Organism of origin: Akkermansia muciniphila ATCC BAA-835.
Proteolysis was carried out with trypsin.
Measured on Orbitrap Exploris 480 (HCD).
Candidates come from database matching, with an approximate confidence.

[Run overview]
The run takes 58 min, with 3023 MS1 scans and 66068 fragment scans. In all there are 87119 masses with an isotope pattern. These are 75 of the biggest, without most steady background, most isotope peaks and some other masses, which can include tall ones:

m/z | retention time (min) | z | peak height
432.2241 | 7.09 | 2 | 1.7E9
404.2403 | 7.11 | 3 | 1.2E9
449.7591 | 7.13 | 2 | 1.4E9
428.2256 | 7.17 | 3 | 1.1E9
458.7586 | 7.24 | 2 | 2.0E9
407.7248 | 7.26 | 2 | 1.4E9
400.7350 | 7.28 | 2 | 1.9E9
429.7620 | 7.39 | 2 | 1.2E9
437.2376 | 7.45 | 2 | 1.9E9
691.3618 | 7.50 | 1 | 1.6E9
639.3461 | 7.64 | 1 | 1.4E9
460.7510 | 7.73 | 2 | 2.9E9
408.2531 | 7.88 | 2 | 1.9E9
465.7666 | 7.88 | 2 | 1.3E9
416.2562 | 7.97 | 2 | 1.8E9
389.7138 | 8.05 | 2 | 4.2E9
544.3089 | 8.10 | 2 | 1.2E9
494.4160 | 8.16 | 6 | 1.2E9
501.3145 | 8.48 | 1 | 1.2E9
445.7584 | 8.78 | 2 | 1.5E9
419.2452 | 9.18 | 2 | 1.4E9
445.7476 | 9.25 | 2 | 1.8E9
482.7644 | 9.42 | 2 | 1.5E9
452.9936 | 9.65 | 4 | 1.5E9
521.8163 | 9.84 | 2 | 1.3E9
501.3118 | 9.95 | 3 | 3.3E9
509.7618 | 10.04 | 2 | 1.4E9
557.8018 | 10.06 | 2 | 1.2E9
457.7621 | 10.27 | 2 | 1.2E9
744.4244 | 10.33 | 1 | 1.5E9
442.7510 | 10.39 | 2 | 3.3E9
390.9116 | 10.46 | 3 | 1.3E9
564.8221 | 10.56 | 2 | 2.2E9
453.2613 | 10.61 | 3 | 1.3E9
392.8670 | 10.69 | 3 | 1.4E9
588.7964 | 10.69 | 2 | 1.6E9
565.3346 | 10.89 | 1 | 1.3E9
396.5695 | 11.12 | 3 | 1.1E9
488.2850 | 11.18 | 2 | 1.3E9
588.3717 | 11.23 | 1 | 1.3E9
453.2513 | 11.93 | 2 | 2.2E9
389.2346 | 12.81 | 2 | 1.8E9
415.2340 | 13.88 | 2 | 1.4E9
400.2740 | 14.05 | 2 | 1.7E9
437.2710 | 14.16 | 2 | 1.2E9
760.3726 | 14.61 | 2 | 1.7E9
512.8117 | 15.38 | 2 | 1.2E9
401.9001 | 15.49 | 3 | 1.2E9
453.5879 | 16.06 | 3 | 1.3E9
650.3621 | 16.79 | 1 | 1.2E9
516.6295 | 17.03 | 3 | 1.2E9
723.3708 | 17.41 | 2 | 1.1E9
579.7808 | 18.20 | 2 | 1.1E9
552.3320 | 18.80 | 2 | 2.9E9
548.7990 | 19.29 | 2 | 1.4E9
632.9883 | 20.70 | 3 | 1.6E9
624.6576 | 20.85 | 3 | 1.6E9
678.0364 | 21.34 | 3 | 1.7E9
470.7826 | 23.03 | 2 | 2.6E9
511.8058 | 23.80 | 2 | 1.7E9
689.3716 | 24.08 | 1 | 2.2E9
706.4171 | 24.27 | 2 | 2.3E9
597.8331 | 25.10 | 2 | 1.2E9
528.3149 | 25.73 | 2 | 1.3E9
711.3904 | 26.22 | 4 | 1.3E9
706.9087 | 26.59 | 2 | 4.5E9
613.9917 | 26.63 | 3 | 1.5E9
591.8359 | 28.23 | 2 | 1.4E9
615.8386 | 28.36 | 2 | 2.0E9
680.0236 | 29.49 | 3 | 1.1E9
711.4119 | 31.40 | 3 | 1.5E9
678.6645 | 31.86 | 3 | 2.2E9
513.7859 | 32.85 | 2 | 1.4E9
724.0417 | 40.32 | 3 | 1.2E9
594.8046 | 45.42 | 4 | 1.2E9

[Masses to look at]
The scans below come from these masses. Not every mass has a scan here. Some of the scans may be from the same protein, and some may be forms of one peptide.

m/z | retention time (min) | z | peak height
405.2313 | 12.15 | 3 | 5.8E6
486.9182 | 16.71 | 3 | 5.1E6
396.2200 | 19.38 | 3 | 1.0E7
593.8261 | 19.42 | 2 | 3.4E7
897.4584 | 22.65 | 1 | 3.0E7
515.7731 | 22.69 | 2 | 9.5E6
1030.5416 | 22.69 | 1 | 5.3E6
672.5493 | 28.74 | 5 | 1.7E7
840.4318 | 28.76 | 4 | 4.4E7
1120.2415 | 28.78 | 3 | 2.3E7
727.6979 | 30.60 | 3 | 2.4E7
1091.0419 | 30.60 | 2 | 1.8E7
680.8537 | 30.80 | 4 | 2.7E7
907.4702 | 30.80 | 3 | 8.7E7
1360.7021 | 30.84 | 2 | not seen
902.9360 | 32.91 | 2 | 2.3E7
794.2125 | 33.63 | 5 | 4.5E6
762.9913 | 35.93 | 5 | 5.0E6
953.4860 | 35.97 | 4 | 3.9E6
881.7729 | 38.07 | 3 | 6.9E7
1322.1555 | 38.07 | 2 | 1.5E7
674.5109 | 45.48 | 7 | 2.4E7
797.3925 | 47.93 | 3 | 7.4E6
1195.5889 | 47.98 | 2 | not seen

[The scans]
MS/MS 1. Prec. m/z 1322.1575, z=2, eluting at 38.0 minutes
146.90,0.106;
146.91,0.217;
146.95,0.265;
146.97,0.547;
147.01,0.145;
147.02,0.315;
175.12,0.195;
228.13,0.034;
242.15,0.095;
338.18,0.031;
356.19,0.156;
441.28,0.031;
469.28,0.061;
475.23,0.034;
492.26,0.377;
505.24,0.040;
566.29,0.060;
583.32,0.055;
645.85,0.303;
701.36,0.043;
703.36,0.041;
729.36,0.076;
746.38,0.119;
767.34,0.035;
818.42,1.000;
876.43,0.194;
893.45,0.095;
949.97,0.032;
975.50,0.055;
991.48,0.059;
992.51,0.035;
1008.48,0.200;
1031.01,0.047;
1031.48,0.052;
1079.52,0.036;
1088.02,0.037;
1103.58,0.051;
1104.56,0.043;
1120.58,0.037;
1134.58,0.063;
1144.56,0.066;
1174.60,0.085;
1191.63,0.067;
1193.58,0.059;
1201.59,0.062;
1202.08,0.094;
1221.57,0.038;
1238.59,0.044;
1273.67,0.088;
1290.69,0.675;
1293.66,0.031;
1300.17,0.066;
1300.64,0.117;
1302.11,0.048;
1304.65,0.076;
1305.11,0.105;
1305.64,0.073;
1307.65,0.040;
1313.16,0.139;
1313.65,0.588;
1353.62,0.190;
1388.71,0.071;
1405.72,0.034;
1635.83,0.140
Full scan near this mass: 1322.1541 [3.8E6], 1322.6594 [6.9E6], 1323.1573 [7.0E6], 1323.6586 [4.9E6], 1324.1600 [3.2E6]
Possible peptides: {"LQNLNYFDMVDVAQVGSTRPGYR": 0.99}
From: Outer membrane protein assembly factor BamA (Amuc_1053, B2UQZ4)
Identified fragments: 175.12 -> y1, 228.13 -> internal NL, 242.15 -> b2, 338.18 -> y2, 356.19 -> b3, 441.28 -> a4, 469.28 -> b4, 475.23 -> y4-17, 492.26 -> y4, 505.24 -> internal NLNY, 566.29 -> b5-17, 583.32 -> b5, 645.85 -> y12^2, 703.36 -> y13^2, 729.36 -> b6-17, 746.38 -> b6, 818.42 -> y15^2, 876.43 -> b7-17, 893.45 -> b7, 975.50 -> y9-17, 1008.48 -> b8, 1031.01 -> y18^2, 1079.52 -> y19-17^2, 1088.02 -> y19^2, 1120.58 -> y10, 1144.56 -> y20^2, 1174.60 -> y11-17, 1191.63 -> y11, 1201.59 -> y21^2, 1221.57 -> b10-17, 1238.59 -> b10, 1273.67 -> y12-17, 1290.69 -> y12, 1313.16 -> prec-18^2, 1313.65 -> prec-17^2, 1353.62 -> b11, 1388.71 -> y13-17, 1405.72 -> y13, 1635.83 -> y15

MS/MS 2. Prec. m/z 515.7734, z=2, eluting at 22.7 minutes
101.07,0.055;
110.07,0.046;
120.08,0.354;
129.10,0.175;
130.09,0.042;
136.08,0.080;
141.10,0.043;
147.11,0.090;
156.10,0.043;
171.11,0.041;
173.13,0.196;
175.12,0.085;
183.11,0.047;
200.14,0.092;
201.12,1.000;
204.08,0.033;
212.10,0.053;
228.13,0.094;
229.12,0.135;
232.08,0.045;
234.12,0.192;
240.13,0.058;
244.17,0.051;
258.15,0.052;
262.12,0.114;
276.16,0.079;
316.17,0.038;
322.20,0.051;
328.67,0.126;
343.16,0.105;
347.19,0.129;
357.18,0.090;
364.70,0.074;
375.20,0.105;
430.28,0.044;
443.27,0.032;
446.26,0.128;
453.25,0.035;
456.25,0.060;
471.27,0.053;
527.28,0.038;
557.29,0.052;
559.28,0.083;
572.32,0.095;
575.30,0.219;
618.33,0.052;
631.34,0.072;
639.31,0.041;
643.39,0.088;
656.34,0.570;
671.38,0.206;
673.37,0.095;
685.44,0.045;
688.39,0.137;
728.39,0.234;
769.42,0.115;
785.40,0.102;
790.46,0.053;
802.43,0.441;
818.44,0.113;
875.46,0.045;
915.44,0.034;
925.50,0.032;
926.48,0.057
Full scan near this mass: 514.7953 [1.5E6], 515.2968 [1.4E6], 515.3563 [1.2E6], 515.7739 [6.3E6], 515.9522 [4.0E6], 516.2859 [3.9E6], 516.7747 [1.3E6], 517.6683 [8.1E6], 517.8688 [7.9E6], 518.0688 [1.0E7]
Possible peptides: {"DINIEVAEK": 0.99}
From: Outer membrane protein assembly factor BamA (Amuc_1053, B2UQZ4)
Identified fragments: 129.10 -> y1-18, 130.09 -> y1-17, 147.11 -> y1, 201.12 -> a2, 229.12 -> b2, 258.15 -> y2-18, 276.16 -> y2, 343.16 -> b3, 347.19 -> y3, 357.18 -> internal NIE, 446.26 -> y4, 456.25 -> b4, 557.29 -> y5-18, 575.30 -> y5, 688.39 -> y6, 785.40 -> y7-17, 802.43 -> y7
Looks chimeric with: TVNRTVFPNLQEK (3+, m/z 515.95): 471.27 -> b4, 572.32 -> b5, 631.34 -> y5, 671.38 -> b6, 728.39 -> y6, 875.46 -> y7

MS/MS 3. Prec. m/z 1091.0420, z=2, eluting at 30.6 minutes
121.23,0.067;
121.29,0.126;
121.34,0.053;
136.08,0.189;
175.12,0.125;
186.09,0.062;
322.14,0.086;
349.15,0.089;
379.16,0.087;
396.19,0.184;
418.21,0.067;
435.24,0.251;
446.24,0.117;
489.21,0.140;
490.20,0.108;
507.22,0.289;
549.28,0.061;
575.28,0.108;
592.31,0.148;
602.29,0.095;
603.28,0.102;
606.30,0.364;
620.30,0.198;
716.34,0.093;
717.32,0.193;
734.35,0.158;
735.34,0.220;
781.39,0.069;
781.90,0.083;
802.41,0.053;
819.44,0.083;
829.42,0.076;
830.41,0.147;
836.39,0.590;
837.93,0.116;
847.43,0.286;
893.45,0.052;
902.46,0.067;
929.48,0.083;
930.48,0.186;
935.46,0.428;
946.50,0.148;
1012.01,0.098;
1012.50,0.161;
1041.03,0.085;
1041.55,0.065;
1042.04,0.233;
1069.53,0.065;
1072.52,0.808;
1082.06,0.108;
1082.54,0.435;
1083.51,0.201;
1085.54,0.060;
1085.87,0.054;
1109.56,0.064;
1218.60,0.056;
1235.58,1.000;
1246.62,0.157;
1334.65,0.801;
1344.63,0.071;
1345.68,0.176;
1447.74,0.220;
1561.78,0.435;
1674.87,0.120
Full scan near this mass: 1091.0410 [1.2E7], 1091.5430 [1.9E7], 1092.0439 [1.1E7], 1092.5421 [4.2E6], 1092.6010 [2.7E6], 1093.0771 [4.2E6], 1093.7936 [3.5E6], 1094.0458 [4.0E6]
Possible peptides: {"TGYGQINIVYHVTEGNPYR": 0.99}
From: Outer membrane protein assembly factor BamA (Amuc_1053, B2UQZ4)
Identified fragments: 136.08 -> imm Y, 175.12 -> y1, 186.09 -> internal GQ, 322.14 -> b3, 349.15 -> internal YGQ, 379.16 -> b4, 418.21 -> y3-17, 435.24 -> y3, 489.21 -> b5-18, 490.20 -> b5-17, 507.22 -> b5, 549.28 -> y4, 592.31 -> a6, 602.29 -> b6-18, 603.28 -> b6-17, 606.30 -> y5, 620.30 -> b6, 716.34 -> b7-18, 717.32 -> b7-17, 734.35 -> b7, 735.34 -> y6, 781.39 -> y13^2, 781.90 -> y13^2 iso1, 819.44 -> a8, 829.42 -> b8-18, 830.41 -> b8-17, 836.39 -> y7, 837.93 -> y14^2, 847.43 -> b8, 893.45 -> y15-17^2, 929.48 -> b9-17, 930.48 -> y16^2, 935.46 -> y8, 946.50 -> b9, 1012.01 -> y17^2, 1012.50 -> y17^2 iso1, 1072.52 -> y9, 1109.56 -> b10, 1235.58 -> y10, 1246.62 -> b11, 1334.65 -> y11, 1447.74 -> y12, 1561.78 -> y13, 1674.87 -> y14

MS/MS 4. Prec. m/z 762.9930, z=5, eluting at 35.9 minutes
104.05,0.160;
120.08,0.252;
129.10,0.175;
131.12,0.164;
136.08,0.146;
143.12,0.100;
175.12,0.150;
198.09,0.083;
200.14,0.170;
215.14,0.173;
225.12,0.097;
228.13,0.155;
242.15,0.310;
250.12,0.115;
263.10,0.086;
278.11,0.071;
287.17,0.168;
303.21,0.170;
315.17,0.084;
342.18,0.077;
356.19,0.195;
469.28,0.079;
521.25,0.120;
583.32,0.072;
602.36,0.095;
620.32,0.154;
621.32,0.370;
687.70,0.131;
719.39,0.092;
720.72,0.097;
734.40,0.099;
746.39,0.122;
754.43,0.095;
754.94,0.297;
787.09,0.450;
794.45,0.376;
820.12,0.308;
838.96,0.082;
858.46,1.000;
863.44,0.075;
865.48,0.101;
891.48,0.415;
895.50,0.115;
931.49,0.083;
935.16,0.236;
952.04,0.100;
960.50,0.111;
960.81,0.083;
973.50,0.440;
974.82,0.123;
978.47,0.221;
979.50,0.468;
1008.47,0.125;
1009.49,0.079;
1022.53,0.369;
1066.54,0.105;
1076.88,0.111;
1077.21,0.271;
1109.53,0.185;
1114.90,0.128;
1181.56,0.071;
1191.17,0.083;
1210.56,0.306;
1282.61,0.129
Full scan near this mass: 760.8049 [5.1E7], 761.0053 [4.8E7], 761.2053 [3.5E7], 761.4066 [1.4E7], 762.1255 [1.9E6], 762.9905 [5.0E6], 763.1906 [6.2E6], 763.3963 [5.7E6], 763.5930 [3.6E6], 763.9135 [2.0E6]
Against scan 1, this peptide measures about 1167.63 Da heavier. The peaks in common include that scan's b2, b3, b4, b5, b6, b8 and y1.
Possible peptides: {"LQNLNYFDMVDVAQVGSTRPGYRDINIEVAEKR": 0.99}
From: Outer membrane protein assembly factor BamA (Amuc_1053, B2UQZ4)
Identified fragments: 104.05 -> imm M, 120.08 -> imm F, 136.08 -> imm Y, 175.12 -> y1, 200.14 -> internal NL-28, 225.12 -> b2-17, 228.13 -> internal NL, 242.15 -> b2, 250.12 -> internal NY-28, 263.10 -> internal FD, 278.11 -> internal NY, 303.21 -> y2, 342.18 -> internal NLN, 356.19 -> b3, 469.28 -> b4, 583.32 -> b5, 602.36 -> y5, 687.70 -> y18^3, 720.72 -> y19^3, 746.39 -> b6, 787.09 -> y21^3, 820.12 -> y22^3, 858.46 -> y23^3, 891.48 -> y24^3, 935.16 -> y25^3, 973.50 -> y26^3, 1008.47 -> b8, 1022.53 -> y27^3, 1076.88 -> y28^3, 1077.21 -> y28^3 iso1, 1114.90 -> y29^3

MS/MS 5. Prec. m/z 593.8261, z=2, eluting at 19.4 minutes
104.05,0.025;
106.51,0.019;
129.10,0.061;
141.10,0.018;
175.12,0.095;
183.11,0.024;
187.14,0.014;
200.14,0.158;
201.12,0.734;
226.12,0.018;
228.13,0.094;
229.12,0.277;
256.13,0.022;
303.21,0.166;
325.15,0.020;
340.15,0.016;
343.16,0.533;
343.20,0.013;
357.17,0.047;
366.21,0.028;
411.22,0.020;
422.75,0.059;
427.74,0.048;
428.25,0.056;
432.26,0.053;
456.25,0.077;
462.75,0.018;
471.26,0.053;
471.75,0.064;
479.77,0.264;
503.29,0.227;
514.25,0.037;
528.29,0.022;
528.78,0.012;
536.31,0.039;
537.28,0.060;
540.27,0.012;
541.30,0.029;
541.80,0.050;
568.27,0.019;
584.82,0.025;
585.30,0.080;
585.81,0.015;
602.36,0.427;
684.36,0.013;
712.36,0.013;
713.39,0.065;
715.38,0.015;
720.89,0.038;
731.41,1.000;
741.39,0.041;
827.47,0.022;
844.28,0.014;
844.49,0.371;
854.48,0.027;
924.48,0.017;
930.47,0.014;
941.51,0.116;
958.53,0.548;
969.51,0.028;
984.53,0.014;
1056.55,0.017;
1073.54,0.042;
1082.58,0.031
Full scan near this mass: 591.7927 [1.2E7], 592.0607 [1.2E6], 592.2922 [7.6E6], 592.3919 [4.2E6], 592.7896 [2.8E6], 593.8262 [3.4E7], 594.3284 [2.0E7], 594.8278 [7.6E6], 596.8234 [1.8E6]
Compared with scan 2, the neutral mass is about 156.11 Da heavier. Recurring here: that scan's b2, b3 and b4. Moved by the same mass: that scan's y1 to 303.21 (y2 here), y2 to 432.26 (y3 here), y3 to 503.29 (y4 here), y4 to 602.36 (y5 here), y5 to 731.41 (y6 here).
Possible peptides: {"DINIEVAEKR": 0.99}
From: Outer membrane protein assembly factor BamA (Amuc_1053, B2UQZ4)
Identified fragments: 175.12 -> y1, 200.14 -> internal IN-28, 201.12 -> a2, 228.13 -> internal IN, 229.12 -> b2, 303.21 -> y2, 325.15 -> b3-18, 343.16 -> b3, 366.21 -> y6^2, 422.75 -> y7^2, 428.25 -> a4, 432.26 -> y3, 456.25 -> b4, 471.26 -> y8-17^2, 479.77 -> y8^2, 503.29 -> y4, 536.31 -> y9^2, 568.27 -> b5-17, 584.82 -> prec-18^2, 602.36 -> y5, 684.36 -> b6, 713.39 -> y6-18, 731.41 -> y6, 844.49 -> y7, 941.51 -> y8-17, 958.53 -> y8

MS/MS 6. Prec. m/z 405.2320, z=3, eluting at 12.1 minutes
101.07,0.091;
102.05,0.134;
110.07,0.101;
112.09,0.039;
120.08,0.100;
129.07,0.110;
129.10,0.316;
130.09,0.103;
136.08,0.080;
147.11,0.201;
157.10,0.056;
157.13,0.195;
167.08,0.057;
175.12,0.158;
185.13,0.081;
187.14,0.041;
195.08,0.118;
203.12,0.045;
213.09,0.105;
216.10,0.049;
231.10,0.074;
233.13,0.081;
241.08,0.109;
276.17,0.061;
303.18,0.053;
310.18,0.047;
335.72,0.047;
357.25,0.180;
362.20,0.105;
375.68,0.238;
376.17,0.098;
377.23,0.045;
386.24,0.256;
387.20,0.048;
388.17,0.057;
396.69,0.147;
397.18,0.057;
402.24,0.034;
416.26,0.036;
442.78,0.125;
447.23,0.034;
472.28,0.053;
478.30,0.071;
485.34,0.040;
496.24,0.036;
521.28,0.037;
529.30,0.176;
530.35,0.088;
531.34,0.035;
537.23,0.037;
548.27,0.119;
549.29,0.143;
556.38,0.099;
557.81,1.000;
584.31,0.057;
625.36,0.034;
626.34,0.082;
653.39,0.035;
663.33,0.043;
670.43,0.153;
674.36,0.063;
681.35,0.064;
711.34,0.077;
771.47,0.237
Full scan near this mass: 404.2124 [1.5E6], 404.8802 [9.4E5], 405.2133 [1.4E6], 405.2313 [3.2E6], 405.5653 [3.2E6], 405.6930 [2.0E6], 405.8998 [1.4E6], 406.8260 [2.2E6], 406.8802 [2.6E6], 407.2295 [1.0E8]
Possible peptides: {"VGNIRLTGNNR": 0.99}
From: Outer membrane protein assembly factor BamA (Amuc_1053, B2UQZ4)
Identified fragments: 112.09 -> imm R-17, 129.10 -> a2, 157.10 -> b2, 175.12 -> y1, 472.28 -> y8^2, 529.30 -> y9^2, 549.29 -> y10-17^2, 557.81 -> y10^2, 674.36 -> y6

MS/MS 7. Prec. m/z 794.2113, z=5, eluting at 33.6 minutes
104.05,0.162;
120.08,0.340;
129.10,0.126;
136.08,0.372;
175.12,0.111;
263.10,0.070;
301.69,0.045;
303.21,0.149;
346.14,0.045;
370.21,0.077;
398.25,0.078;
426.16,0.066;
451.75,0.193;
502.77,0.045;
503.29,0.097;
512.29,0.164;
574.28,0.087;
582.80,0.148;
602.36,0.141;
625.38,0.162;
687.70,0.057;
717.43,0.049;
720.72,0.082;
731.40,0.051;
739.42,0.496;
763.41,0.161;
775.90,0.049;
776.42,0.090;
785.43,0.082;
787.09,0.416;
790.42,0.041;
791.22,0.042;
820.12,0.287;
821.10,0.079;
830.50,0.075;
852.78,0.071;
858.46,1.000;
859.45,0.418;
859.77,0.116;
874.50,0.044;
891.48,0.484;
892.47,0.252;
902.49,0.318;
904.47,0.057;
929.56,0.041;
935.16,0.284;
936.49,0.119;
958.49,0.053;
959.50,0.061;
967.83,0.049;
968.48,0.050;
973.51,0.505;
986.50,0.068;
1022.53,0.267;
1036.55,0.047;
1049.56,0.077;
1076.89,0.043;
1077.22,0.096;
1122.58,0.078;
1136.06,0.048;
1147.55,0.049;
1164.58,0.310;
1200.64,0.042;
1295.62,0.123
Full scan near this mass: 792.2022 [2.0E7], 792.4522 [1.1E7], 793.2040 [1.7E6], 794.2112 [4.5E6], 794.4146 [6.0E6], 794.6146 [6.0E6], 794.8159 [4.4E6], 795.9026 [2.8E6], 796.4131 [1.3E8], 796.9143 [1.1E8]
Relative to scan 4, the neutral mass is about 156.09 Da heavier. The peaks in common include scan 4's y21^3, y22^3, y23^3, y24^3, y25^3, y26^3, y27^3 and y28^3. Shifted by that mass: scan 4's b2 to 398.25 (b3 here), b3 to 512.29 (b4 here), b4 to 625.38 (b5 here), b5 to 739.42 (b6 here), b6 to 902.49 (b7 here).
Possible peptides: {"RLQNLNYFDMVDVAQVGSTRPGYRDINIEVAEKR": 0.99}
From: Outer membrane protein assembly factor BamA (Amuc_1053, B2UQZ4)
Identified fragments: 104.05 -> imm M, 120.08 -> imm F, 136.08 -> imm Y, 175.12 -> y1, 263.10 -> internal FD, 301.69 -> y5^2, 303.21 -> y2, 346.14 -> internal DMV, 370.21 -> b6^2, 398.25 -> b3, 451.75 -> b7^2, 503.29 -> y4, 512.29 -> b4, 574.28 -> b9-17^2, 582.80 -> b9^2, 602.36 -> y5, 625.38 -> b5, 687.70 -> y18^3, 720.72 -> y19^3, 731.40 -> y6, 739.42 -> b6, 763.41 -> y20^3, 787.09 -> y21^3, 820.12 -> y22^3, 858.46 -> y23^3, 874.50 -> a7, 891.48 -> y24^3, 902.49 -> b7, 935.16 -> y25^3, 973.51 -> y26^3, 1022.53 -> y27^3, 1049.56 -> b8, 1076.89 -> y28^3, 1077.22 -> y28^3 iso1, 1122.58 -> b29^3, 1147.55 -> b9-17, 1164.58 -> b9, 1295.62 -> b10

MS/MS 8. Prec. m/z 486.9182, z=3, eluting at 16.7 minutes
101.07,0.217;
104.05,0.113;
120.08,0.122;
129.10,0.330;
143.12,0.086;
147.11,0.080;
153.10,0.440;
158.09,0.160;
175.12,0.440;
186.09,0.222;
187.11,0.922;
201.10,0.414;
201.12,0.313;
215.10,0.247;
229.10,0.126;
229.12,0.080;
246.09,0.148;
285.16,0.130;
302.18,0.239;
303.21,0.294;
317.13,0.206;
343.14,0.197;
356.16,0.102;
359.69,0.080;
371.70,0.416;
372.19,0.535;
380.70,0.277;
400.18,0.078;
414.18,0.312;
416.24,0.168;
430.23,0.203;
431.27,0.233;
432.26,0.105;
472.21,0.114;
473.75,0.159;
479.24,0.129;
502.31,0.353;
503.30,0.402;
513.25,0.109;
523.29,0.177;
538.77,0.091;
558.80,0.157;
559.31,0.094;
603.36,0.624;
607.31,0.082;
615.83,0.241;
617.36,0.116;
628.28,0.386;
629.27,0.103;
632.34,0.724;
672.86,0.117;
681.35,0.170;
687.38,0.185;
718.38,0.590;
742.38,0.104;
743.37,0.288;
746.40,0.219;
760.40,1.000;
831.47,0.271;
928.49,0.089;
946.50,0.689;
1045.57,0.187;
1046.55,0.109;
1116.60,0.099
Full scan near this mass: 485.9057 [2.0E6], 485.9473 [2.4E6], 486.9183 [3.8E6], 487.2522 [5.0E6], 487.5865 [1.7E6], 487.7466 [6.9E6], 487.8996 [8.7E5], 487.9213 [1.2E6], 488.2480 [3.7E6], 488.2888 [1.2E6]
Possible peptides: {"PMNAVDLDTAQKR": 0.99}
From: Outer membrane protein assembly factor BamA (Amuc_1053, B2UQZ4)
Identified fragments: 101.07 -> imm Q, 104.05 -> imm M, 158.09 -> y1-17, 175.12 -> y1, 186.09 -> internal NA, 187.11 -> internal VD-28, 201.10 -> a2, 201.12 -> internal DL-28, 215.10 -> internal VD, 229.10 -> b2, 229.12 -> internal DL, 246.09 -> internal MN, 285.16 -> internal NAV, 302.18 -> y5^2, 303.21 -> y2, 317.13 -> internal MNA, 343.14 -> b3, 359.69 -> y6^2, 400.18 -> internal NAVD, 414.18 -> b4, 416.24 -> y7^2, 431.27 -> y3, 473.75 -> y8^2, 502.31 -> y4, 513.25 -> b5, 523.29 -> y9^2, 558.80 -> y10^2, 603.36 -> y5, 607.31 -> y11-17^2, 615.83 -> y11^2, 628.28 -> b6, 681.35 -> y12^2, 718.38 -> y6, 831.47 -> y7, 928.49 -> y8-18, 946.50 -> y8, 1045.57 -> y9, 1116.60 -> y10

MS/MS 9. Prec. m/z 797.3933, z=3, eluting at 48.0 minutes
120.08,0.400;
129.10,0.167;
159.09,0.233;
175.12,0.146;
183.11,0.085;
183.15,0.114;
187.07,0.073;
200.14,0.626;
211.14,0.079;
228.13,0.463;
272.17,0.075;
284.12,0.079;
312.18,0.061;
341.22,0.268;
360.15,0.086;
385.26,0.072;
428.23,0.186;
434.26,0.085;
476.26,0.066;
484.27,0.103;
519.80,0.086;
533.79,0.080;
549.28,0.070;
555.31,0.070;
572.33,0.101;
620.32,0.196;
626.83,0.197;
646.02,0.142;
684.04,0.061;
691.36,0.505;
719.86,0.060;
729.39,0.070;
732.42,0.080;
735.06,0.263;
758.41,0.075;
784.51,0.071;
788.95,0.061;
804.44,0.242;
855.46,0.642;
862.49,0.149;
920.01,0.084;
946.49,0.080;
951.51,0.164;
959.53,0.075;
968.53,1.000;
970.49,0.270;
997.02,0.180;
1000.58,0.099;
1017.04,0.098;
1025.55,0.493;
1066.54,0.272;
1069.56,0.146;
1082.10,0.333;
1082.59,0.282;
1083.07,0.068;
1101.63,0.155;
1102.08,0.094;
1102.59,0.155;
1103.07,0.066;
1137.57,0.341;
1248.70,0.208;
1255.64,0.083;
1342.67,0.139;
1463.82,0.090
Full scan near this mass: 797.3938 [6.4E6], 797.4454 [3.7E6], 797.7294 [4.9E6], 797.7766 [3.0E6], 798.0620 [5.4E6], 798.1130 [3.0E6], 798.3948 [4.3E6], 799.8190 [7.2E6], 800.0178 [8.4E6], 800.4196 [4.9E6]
Possible peptides: {"VGFETQDASISWVDPWFLHR": 0.90}
From: Outer membrane protein assembly factor BamA (Amuc_1053, B2UQZ4)
Identified fragments: 120.08 -> imm F, 129.10 -> a2, 159.09 -> imm W, 175.12 -> y1, 428.23 -> y6^2, 572.33 -> y4, 719.86 -> y11-17^2, 758.41 -> y5, 855.46 -> y6, 970.49 -> y7, 1069.56 -> y8, 1255.64 -> y9, 1342.67 -> y10

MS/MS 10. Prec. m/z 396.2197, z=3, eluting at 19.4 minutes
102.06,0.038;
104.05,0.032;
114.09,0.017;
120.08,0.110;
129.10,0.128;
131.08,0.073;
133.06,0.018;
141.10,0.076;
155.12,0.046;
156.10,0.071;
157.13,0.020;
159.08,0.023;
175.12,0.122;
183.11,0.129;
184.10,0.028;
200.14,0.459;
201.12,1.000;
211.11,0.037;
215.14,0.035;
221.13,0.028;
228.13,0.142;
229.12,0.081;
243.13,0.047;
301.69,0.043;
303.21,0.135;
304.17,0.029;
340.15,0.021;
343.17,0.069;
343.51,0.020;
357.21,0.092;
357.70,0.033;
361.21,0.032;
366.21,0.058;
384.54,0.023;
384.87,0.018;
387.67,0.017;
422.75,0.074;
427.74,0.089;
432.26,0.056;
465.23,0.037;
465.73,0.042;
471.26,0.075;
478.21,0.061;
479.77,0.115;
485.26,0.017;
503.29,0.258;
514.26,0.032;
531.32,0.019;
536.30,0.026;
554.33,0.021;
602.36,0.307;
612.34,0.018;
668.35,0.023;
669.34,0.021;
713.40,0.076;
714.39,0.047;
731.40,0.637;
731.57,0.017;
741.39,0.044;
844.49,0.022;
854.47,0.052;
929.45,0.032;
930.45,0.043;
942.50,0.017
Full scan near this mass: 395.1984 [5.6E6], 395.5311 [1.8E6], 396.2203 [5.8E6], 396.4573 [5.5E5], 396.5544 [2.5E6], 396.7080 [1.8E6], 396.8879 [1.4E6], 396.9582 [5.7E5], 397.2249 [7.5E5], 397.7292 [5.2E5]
The same neutral mass as scan 5, at another charge and at about the same time. The peaks in common include scan 5's y3, y4, y5, y6, y6^2, y7, y7^2 and y8^2.
Possible peptides: {"DINIEVAEKR": 0.99}
From: Outer membrane protein assembly factor BamA (Amuc_1053, B2UQZ4)
Identified fragments: 102.06 -> imm E, 175.12 -> y1, 200.14 -> internal IN-28, 201.12 -> a2, 211.11 -> b2-18, 215.14 -> internal IE-28, 228.13 -> internal IN, 229.12 -> b2, 243.13 -> internal IE, 301.69 -> y5^2, 303.21 -> y2, 366.21 -> y6^2, 422.75 -> y7^2, 432.26 -> y3, 471.26 -> y8-17^2, 479.77 -> y8^2, 503.29 -> y4, 602.36 -> y5, 713.40 -> y6-18, 731.40 -> y6, 844.49 -> y7

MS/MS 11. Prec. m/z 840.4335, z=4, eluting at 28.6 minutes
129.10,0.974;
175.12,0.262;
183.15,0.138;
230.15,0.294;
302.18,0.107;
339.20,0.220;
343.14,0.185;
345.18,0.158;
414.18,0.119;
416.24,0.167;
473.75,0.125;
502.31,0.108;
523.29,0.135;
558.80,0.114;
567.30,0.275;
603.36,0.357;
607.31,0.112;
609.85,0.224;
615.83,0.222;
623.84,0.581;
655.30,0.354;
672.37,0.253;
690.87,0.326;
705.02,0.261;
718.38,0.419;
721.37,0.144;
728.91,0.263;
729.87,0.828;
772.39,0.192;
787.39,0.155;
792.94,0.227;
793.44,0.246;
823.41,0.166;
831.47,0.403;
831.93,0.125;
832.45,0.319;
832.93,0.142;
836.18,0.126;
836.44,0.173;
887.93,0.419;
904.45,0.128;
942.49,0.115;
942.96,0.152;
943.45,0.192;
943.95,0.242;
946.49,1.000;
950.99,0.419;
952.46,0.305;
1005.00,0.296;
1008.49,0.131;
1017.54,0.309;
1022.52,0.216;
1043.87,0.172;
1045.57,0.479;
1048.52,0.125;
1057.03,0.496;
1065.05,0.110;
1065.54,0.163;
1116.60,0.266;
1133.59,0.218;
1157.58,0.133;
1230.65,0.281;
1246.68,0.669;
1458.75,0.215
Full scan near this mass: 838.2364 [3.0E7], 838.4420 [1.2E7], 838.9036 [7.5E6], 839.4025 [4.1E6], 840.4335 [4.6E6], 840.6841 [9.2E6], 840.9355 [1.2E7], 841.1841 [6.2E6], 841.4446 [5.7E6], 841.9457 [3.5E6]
Compared with scan 8, the neutral mass is about 1899.97 Da heavier. The peaks in common include that scan's y7^2, y8, y8^2, y9, y9^2, y10, y10^2 and y11^2.
Possible peptides: {"TKDYVIRQELPLQSNDPMNAVDLDTAQKR": 0.99}
From: Outer membrane protein assembly factor BamA (Amuc_1053, B2UQZ4)
Identified fragments: 175.12 -> y1, 230.15 -> b2, 302.18 -> y5^2, 339.20 -> internal PLQ, 343.14 -> internal PMN, 345.18 -> b3, 414.18 -> internal PMNA, 416.24 -> y7^2, 473.75 -> y8^2, 502.31 -> y4, 523.29 -> y9^2, 558.80 -> y10^2, 567.30 -> b9^2, 603.36 -> y5, 607.31 -> b5, 615.83 -> y11^2, 623.84 -> b10^2, 655.30 -> internal PLQSND, 672.37 -> b11^2, 705.02 -> y19^3, 718.38 -> y6, 728.91 -> b12^2, 729.87 -> y13^2, 787.39 -> y14^2, 792.94 -> b13^2, 793.44 -> b13^2 iso1, 831.47 -> y7, 836.18 -> prec-17^4, 836.44 -> prec-17^4 iso1, 887.93 -> y16^2, 942.49 -> b16-17^2, 946.49 -> y8, 950.99 -> b16^2, 1008.49 -> y18^2, 1043.87 -> y27^3, 1045.57 -> y9, 1057.03 -> y19^2, 1116.60 -> y10, 1133.59 -> b9, 1157.58 -> b20^2, 1230.65 -> y11, 1246.68 -> b10, 1458.75 -> y13

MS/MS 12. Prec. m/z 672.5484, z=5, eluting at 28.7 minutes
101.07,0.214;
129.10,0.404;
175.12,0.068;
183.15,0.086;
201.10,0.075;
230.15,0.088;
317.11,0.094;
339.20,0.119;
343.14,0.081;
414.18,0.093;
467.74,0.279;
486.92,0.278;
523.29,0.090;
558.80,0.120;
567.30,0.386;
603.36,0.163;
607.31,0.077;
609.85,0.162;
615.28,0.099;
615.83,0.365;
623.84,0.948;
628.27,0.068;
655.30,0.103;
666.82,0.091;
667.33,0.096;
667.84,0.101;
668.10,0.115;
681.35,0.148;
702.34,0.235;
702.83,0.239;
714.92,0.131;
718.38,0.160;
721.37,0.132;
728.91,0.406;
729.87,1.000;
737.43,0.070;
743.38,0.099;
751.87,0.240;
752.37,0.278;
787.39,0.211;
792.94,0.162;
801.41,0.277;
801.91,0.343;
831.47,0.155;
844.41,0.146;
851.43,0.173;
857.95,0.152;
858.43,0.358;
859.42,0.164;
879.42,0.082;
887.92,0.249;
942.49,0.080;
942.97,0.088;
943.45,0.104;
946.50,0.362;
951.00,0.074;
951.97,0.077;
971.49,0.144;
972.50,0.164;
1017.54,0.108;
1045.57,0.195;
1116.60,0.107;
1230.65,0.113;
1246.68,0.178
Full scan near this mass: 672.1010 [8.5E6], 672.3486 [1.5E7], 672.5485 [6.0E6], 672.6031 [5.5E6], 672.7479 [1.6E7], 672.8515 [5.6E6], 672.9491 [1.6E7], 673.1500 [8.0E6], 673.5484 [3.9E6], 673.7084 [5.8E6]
Same neutral mass as scan 11, at another charge and at about the same time. Shared peaks include that scan's y9^2, y10, y10^2, y11, y11^2, y13^2, y14^2 and y16^2.
Possible peptides: {"TKDYVIRQELPLQSNDPMNAVDLDTAQKR": 0.99}
From: Outer membrane protein assembly factor BamA (Amuc_1053, B2UQZ4)
Identified fragments: 101.07 -> imm Q, 175.12 -> y1, 230.15 -> b2, 317.11 -> internal SND, 339.20 -> internal PLQ, 343.14 -> internal PMN, 414.18 -> internal PMNA, 486.92 -> y13^3, 523.29 -> y9^2, 558.80 -> y10^2, 567.30 -> b9^2, 603.36 -> y5, 607.31 -> b5, 615.83 -> y11^2, 623.84 -> b10^2, 628.27 -> internal PMNAVD, 655.30 -> internal PLQSND, 681.35 -> y12^2, 718.38 -> y6, 721.37 -> y13-17^2, 728.91 -> b12^2, 729.87 -> y13^2, 787.39 -> y14^2, 792.94 -> b13^2, 831.47 -> y7, 844.41 -> y15^2, 879.42 -> y16-17^2, 887.92 -> y16^2, 942.49 -> b16-17^2, 946.50 -> y8, 951.00 -> b16^2, 1045.57 -> y9, 1116.60 -> y10, 1230.65 -> y11, 1246.68 -> b10

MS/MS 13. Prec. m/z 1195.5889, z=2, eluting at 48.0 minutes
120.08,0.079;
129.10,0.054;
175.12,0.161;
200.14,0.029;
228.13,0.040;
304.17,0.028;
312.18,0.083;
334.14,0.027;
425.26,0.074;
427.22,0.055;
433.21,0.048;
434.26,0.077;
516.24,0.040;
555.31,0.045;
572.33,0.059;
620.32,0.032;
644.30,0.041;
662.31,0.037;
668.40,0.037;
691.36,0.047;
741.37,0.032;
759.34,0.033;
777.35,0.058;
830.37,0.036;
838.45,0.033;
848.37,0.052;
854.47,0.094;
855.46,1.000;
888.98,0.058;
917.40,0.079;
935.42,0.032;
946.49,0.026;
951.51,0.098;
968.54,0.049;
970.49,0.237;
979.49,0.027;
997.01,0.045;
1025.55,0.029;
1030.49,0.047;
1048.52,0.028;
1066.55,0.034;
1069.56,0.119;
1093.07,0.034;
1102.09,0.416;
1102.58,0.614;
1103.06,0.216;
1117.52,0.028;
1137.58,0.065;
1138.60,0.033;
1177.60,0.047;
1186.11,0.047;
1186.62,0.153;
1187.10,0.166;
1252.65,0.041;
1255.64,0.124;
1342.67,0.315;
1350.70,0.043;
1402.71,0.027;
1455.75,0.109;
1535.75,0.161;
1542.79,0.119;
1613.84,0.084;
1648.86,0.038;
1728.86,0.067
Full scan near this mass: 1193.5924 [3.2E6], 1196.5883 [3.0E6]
The same neutral mass as scan 9, at another charge and at about the same time. Shared peaks include scan 9's y1, y4, y6, y7, y8, y9 and y10.
Possible peptides: {"VGFETQDASISWVDPWFLHR": 0.99}
From: Outer membrane protein assembly factor BamA (Amuc_1053, B2UQZ4)
Identified fragments: 120.08 -> imm F, 129.10 -> a2, 175.12 -> y1, 304.17 -> b3, 312.18 -> y2, 334.14 -> internal GFE, 425.26 -> y3, 433.21 -> b4, 516.24 -> b5-18, 555.31 -> y4-17, 572.33 -> y4, 644.30 -> b6-18, 662.31 -> b6, 759.34 -> b7-18, 777.35 -> b7, 830.37 -> b8-18, 838.45 -> y6-17, 848.37 -> b8, 855.46 -> y6, 917.40 -> b9-18, 935.42 -> b9, 970.49 -> y7, 979.49 -> y16^2, 1030.49 -> b10-18, 1069.56 -> y8, 1117.52 -> y18^2, 1255.64 -> y9, 1342.67 -> y10, 1455.75 -> y11, 1542.79 -> y12, 1613.84 -> y13, 1728.86 -> y14

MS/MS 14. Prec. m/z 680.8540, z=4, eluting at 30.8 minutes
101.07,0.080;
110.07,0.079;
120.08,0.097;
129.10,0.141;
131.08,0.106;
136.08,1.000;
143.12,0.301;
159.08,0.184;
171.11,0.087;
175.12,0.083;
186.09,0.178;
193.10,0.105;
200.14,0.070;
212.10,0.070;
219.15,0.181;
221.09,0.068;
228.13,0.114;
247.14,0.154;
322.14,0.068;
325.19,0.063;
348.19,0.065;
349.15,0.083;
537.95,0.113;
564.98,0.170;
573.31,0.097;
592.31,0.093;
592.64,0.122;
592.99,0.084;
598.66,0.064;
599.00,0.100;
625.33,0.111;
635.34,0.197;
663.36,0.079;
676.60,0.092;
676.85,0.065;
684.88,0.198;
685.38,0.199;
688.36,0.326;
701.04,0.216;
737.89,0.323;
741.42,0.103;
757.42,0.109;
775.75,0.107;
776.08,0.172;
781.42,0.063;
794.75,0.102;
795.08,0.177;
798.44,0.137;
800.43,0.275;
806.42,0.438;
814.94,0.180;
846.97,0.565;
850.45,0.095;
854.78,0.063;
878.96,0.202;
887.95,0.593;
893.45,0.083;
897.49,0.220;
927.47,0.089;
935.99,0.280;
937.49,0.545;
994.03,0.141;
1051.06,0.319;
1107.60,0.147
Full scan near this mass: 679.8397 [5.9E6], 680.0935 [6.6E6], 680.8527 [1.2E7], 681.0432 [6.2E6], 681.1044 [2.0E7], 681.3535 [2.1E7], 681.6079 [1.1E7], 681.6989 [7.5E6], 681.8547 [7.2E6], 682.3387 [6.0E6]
Against scan 3, the neutral mass is about 539.32 Da heavier. Shared peaks include scan 3's b3 and y1. Moved by the same mass, divided by the ion's charge: that scan's y13^2 to 1051.06 (y18^2 here), y14^2 to 1107.60 (y19^2 here).
Possible peptides: {"TGYGQINIVYHVTEGNPYRVGNIR": 0.99}
From: Outer membrane protein assembly factor BamA (Amuc_1053, B2UQZ4)
Identified fragments: 101.07 -> imm Q, 110.07 -> imm H, 131.08 -> a2, 136.08 -> imm Y, 159.08 -> b2, 175.12 -> y1, 186.09 -> internal GQ, 193.10 -> internal GY-28, 200.14 -> internal IN-28, 212.10 -> internal NP, 221.09 -> internal GY, 228.13 -> internal IN, 322.14 -> b3, 349.15 -> internal YGQ, 537.95 -> y14^3, 573.31 -> y10^2, 592.31 -> y15^3, 592.64 -> y15^3 iso1, 625.33 -> y16^3, 676.60 -> prec-17^4, 676.85 -> prec-17^4 iso1, 688.36 -> y12^2, 701.04 -> y18^3, 737.89 -> y13^2, 781.42 -> y20^3, 800.43 -> y21^3, 806.42 -> y14^2, 854.78 -> y22^3, 887.95 -> y15^2, 937.49 -> y16^2, 994.03 -> y17^2, 1051.06 -> y18^2, 1107.60 -> y19^2

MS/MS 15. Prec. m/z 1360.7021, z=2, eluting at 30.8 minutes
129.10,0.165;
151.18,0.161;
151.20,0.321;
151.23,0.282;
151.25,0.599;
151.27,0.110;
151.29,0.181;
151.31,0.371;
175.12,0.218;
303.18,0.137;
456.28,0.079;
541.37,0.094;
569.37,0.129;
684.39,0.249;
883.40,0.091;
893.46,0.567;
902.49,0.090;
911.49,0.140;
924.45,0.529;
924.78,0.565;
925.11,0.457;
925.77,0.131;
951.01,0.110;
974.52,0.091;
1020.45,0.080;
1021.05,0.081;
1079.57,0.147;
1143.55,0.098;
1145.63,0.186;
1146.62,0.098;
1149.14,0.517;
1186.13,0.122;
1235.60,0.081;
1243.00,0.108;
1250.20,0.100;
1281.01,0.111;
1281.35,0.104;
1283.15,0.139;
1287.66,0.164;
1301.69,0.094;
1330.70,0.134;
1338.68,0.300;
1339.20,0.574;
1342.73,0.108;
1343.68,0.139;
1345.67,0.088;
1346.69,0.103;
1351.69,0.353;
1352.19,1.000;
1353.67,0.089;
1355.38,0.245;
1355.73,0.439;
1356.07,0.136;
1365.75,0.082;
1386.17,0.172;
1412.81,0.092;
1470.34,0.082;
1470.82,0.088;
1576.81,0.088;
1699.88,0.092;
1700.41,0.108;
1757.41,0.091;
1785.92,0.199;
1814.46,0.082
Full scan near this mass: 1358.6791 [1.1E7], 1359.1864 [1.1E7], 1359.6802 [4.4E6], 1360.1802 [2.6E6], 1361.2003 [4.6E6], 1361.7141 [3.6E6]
Possible peptides: {"TGYGQINIVYHVTEGNPYRVGNIR": 0.60}
From: Outer membrane protein assembly factor BamA (Amuc_1053, B2UQZ4), if the peptide is right
Identified fragments: 175.12 -> y1, 1145.63 -> y10, 1345.67 -> b12, 1351.69 -> prec-18^2, 1352.19 -> prec-17^2

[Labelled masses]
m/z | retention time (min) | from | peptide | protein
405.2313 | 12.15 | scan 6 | VGNIRLTGNNR | Outer membrane protein assembly factor BamA (B2UQZ4)
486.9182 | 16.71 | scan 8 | PMNAVDLDTAQKR | Outer membrane protein assembly factor BamA (B2UQZ4)
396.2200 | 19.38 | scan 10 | DINIEVAEKR | Outer membrane protein assembly factor BamA (B2UQZ4)
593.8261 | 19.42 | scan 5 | DINIEVAEKR | Outer membrane protein assembly factor BamA (B2UQZ4)
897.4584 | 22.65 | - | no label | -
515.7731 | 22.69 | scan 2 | DINIEVAEK | Outer membrane protein assembly factor BamA (B2UQZ4)
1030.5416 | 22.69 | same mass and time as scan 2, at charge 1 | DINIEVAEK | Outer membrane protein assembly factor BamA (B2UQZ4)
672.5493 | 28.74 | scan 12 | TKDYVIRQELPLQSNDPMNAVDLDTAQKR | Outer membrane protein assembly factor BamA (B2UQZ4)
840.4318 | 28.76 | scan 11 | TKDYVIRQELPLQSNDPMNAVDLDTAQKR | Outer membrane protein assembly factor BamA (B2UQZ4)
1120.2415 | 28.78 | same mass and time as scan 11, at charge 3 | TKDYVIRQELPLQSNDPMNAVDLDTAQKR | Outer membrane protein assembly factor BamA (B2UQZ4)
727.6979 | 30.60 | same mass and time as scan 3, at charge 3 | TGYGQINIVYHVTEGNPYR | Outer membrane protein assembly factor BamA (B2UQZ4)
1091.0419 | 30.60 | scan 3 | TGYGQINIVYHVTEGNPYR | Outer membrane protein assembly factor BamA (B2UQZ4)
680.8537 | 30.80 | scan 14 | TGYGQINIVYHVTEGNPYRVGNIR | Outer membrane protein assembly factor BamA (B2UQZ4)
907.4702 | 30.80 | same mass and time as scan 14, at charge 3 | TGYGQINIVYHVTEGNPYRVGNIR | Outer membrane protein assembly factor BamA (B2UQZ4)
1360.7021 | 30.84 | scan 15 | TGYGQINIVYHVTEGNPYRVGNIR (uncertain) | Outer membrane protein assembly factor BamA (B2UQZ4), if the peptide is right
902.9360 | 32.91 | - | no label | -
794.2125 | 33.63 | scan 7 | RLQNLNYFDMVDVAQVGSTRPGYRDINIEVAEKR | Outer membrane protein assembly factor BamA (B2UQZ4)
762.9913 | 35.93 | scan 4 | LQNLNYFDMVDVAQVGSTRPGYRDINIEVAEKR | Outer membrane protein assembly factor BamA (B2UQZ4)
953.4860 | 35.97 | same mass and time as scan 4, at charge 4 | LQNLNYFDMVDVAQVGSTRPGYRDINIEVAEKR | Outer membrane protein assembly factor BamA (B2UQZ4)
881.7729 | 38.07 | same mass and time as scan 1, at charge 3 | LQNLNYFDMVDVAQVGSTRPGYR | Outer membrane protein assembly factor BamA (B2UQZ4)
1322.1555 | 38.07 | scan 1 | LQNLNYFDMVDVAQVGSTRPGYR | Outer membrane protein assembly factor BamA (B2UQZ4)
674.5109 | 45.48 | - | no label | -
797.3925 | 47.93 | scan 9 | VGFETQDASISWVDPWFLHR | Outer membrane protein assembly factor BamA (B2UQZ4)
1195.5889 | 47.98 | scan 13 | VGFETQDASISWVDPWFLHR | Outer membrane protein assembly factor BamA (B2UQZ4)

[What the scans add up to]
- Scans 1, 2, 3, 4, 5, 6, 7, 8, 9, 10, 11, 12, 13 and 14: 11 peptides of Outer membrane protein assembly factor BamA (Amuc_1053, B2UQZ4). These scans cover residues 380-471 and 519-538 of its 807 residues. Scan 15 may belong here too.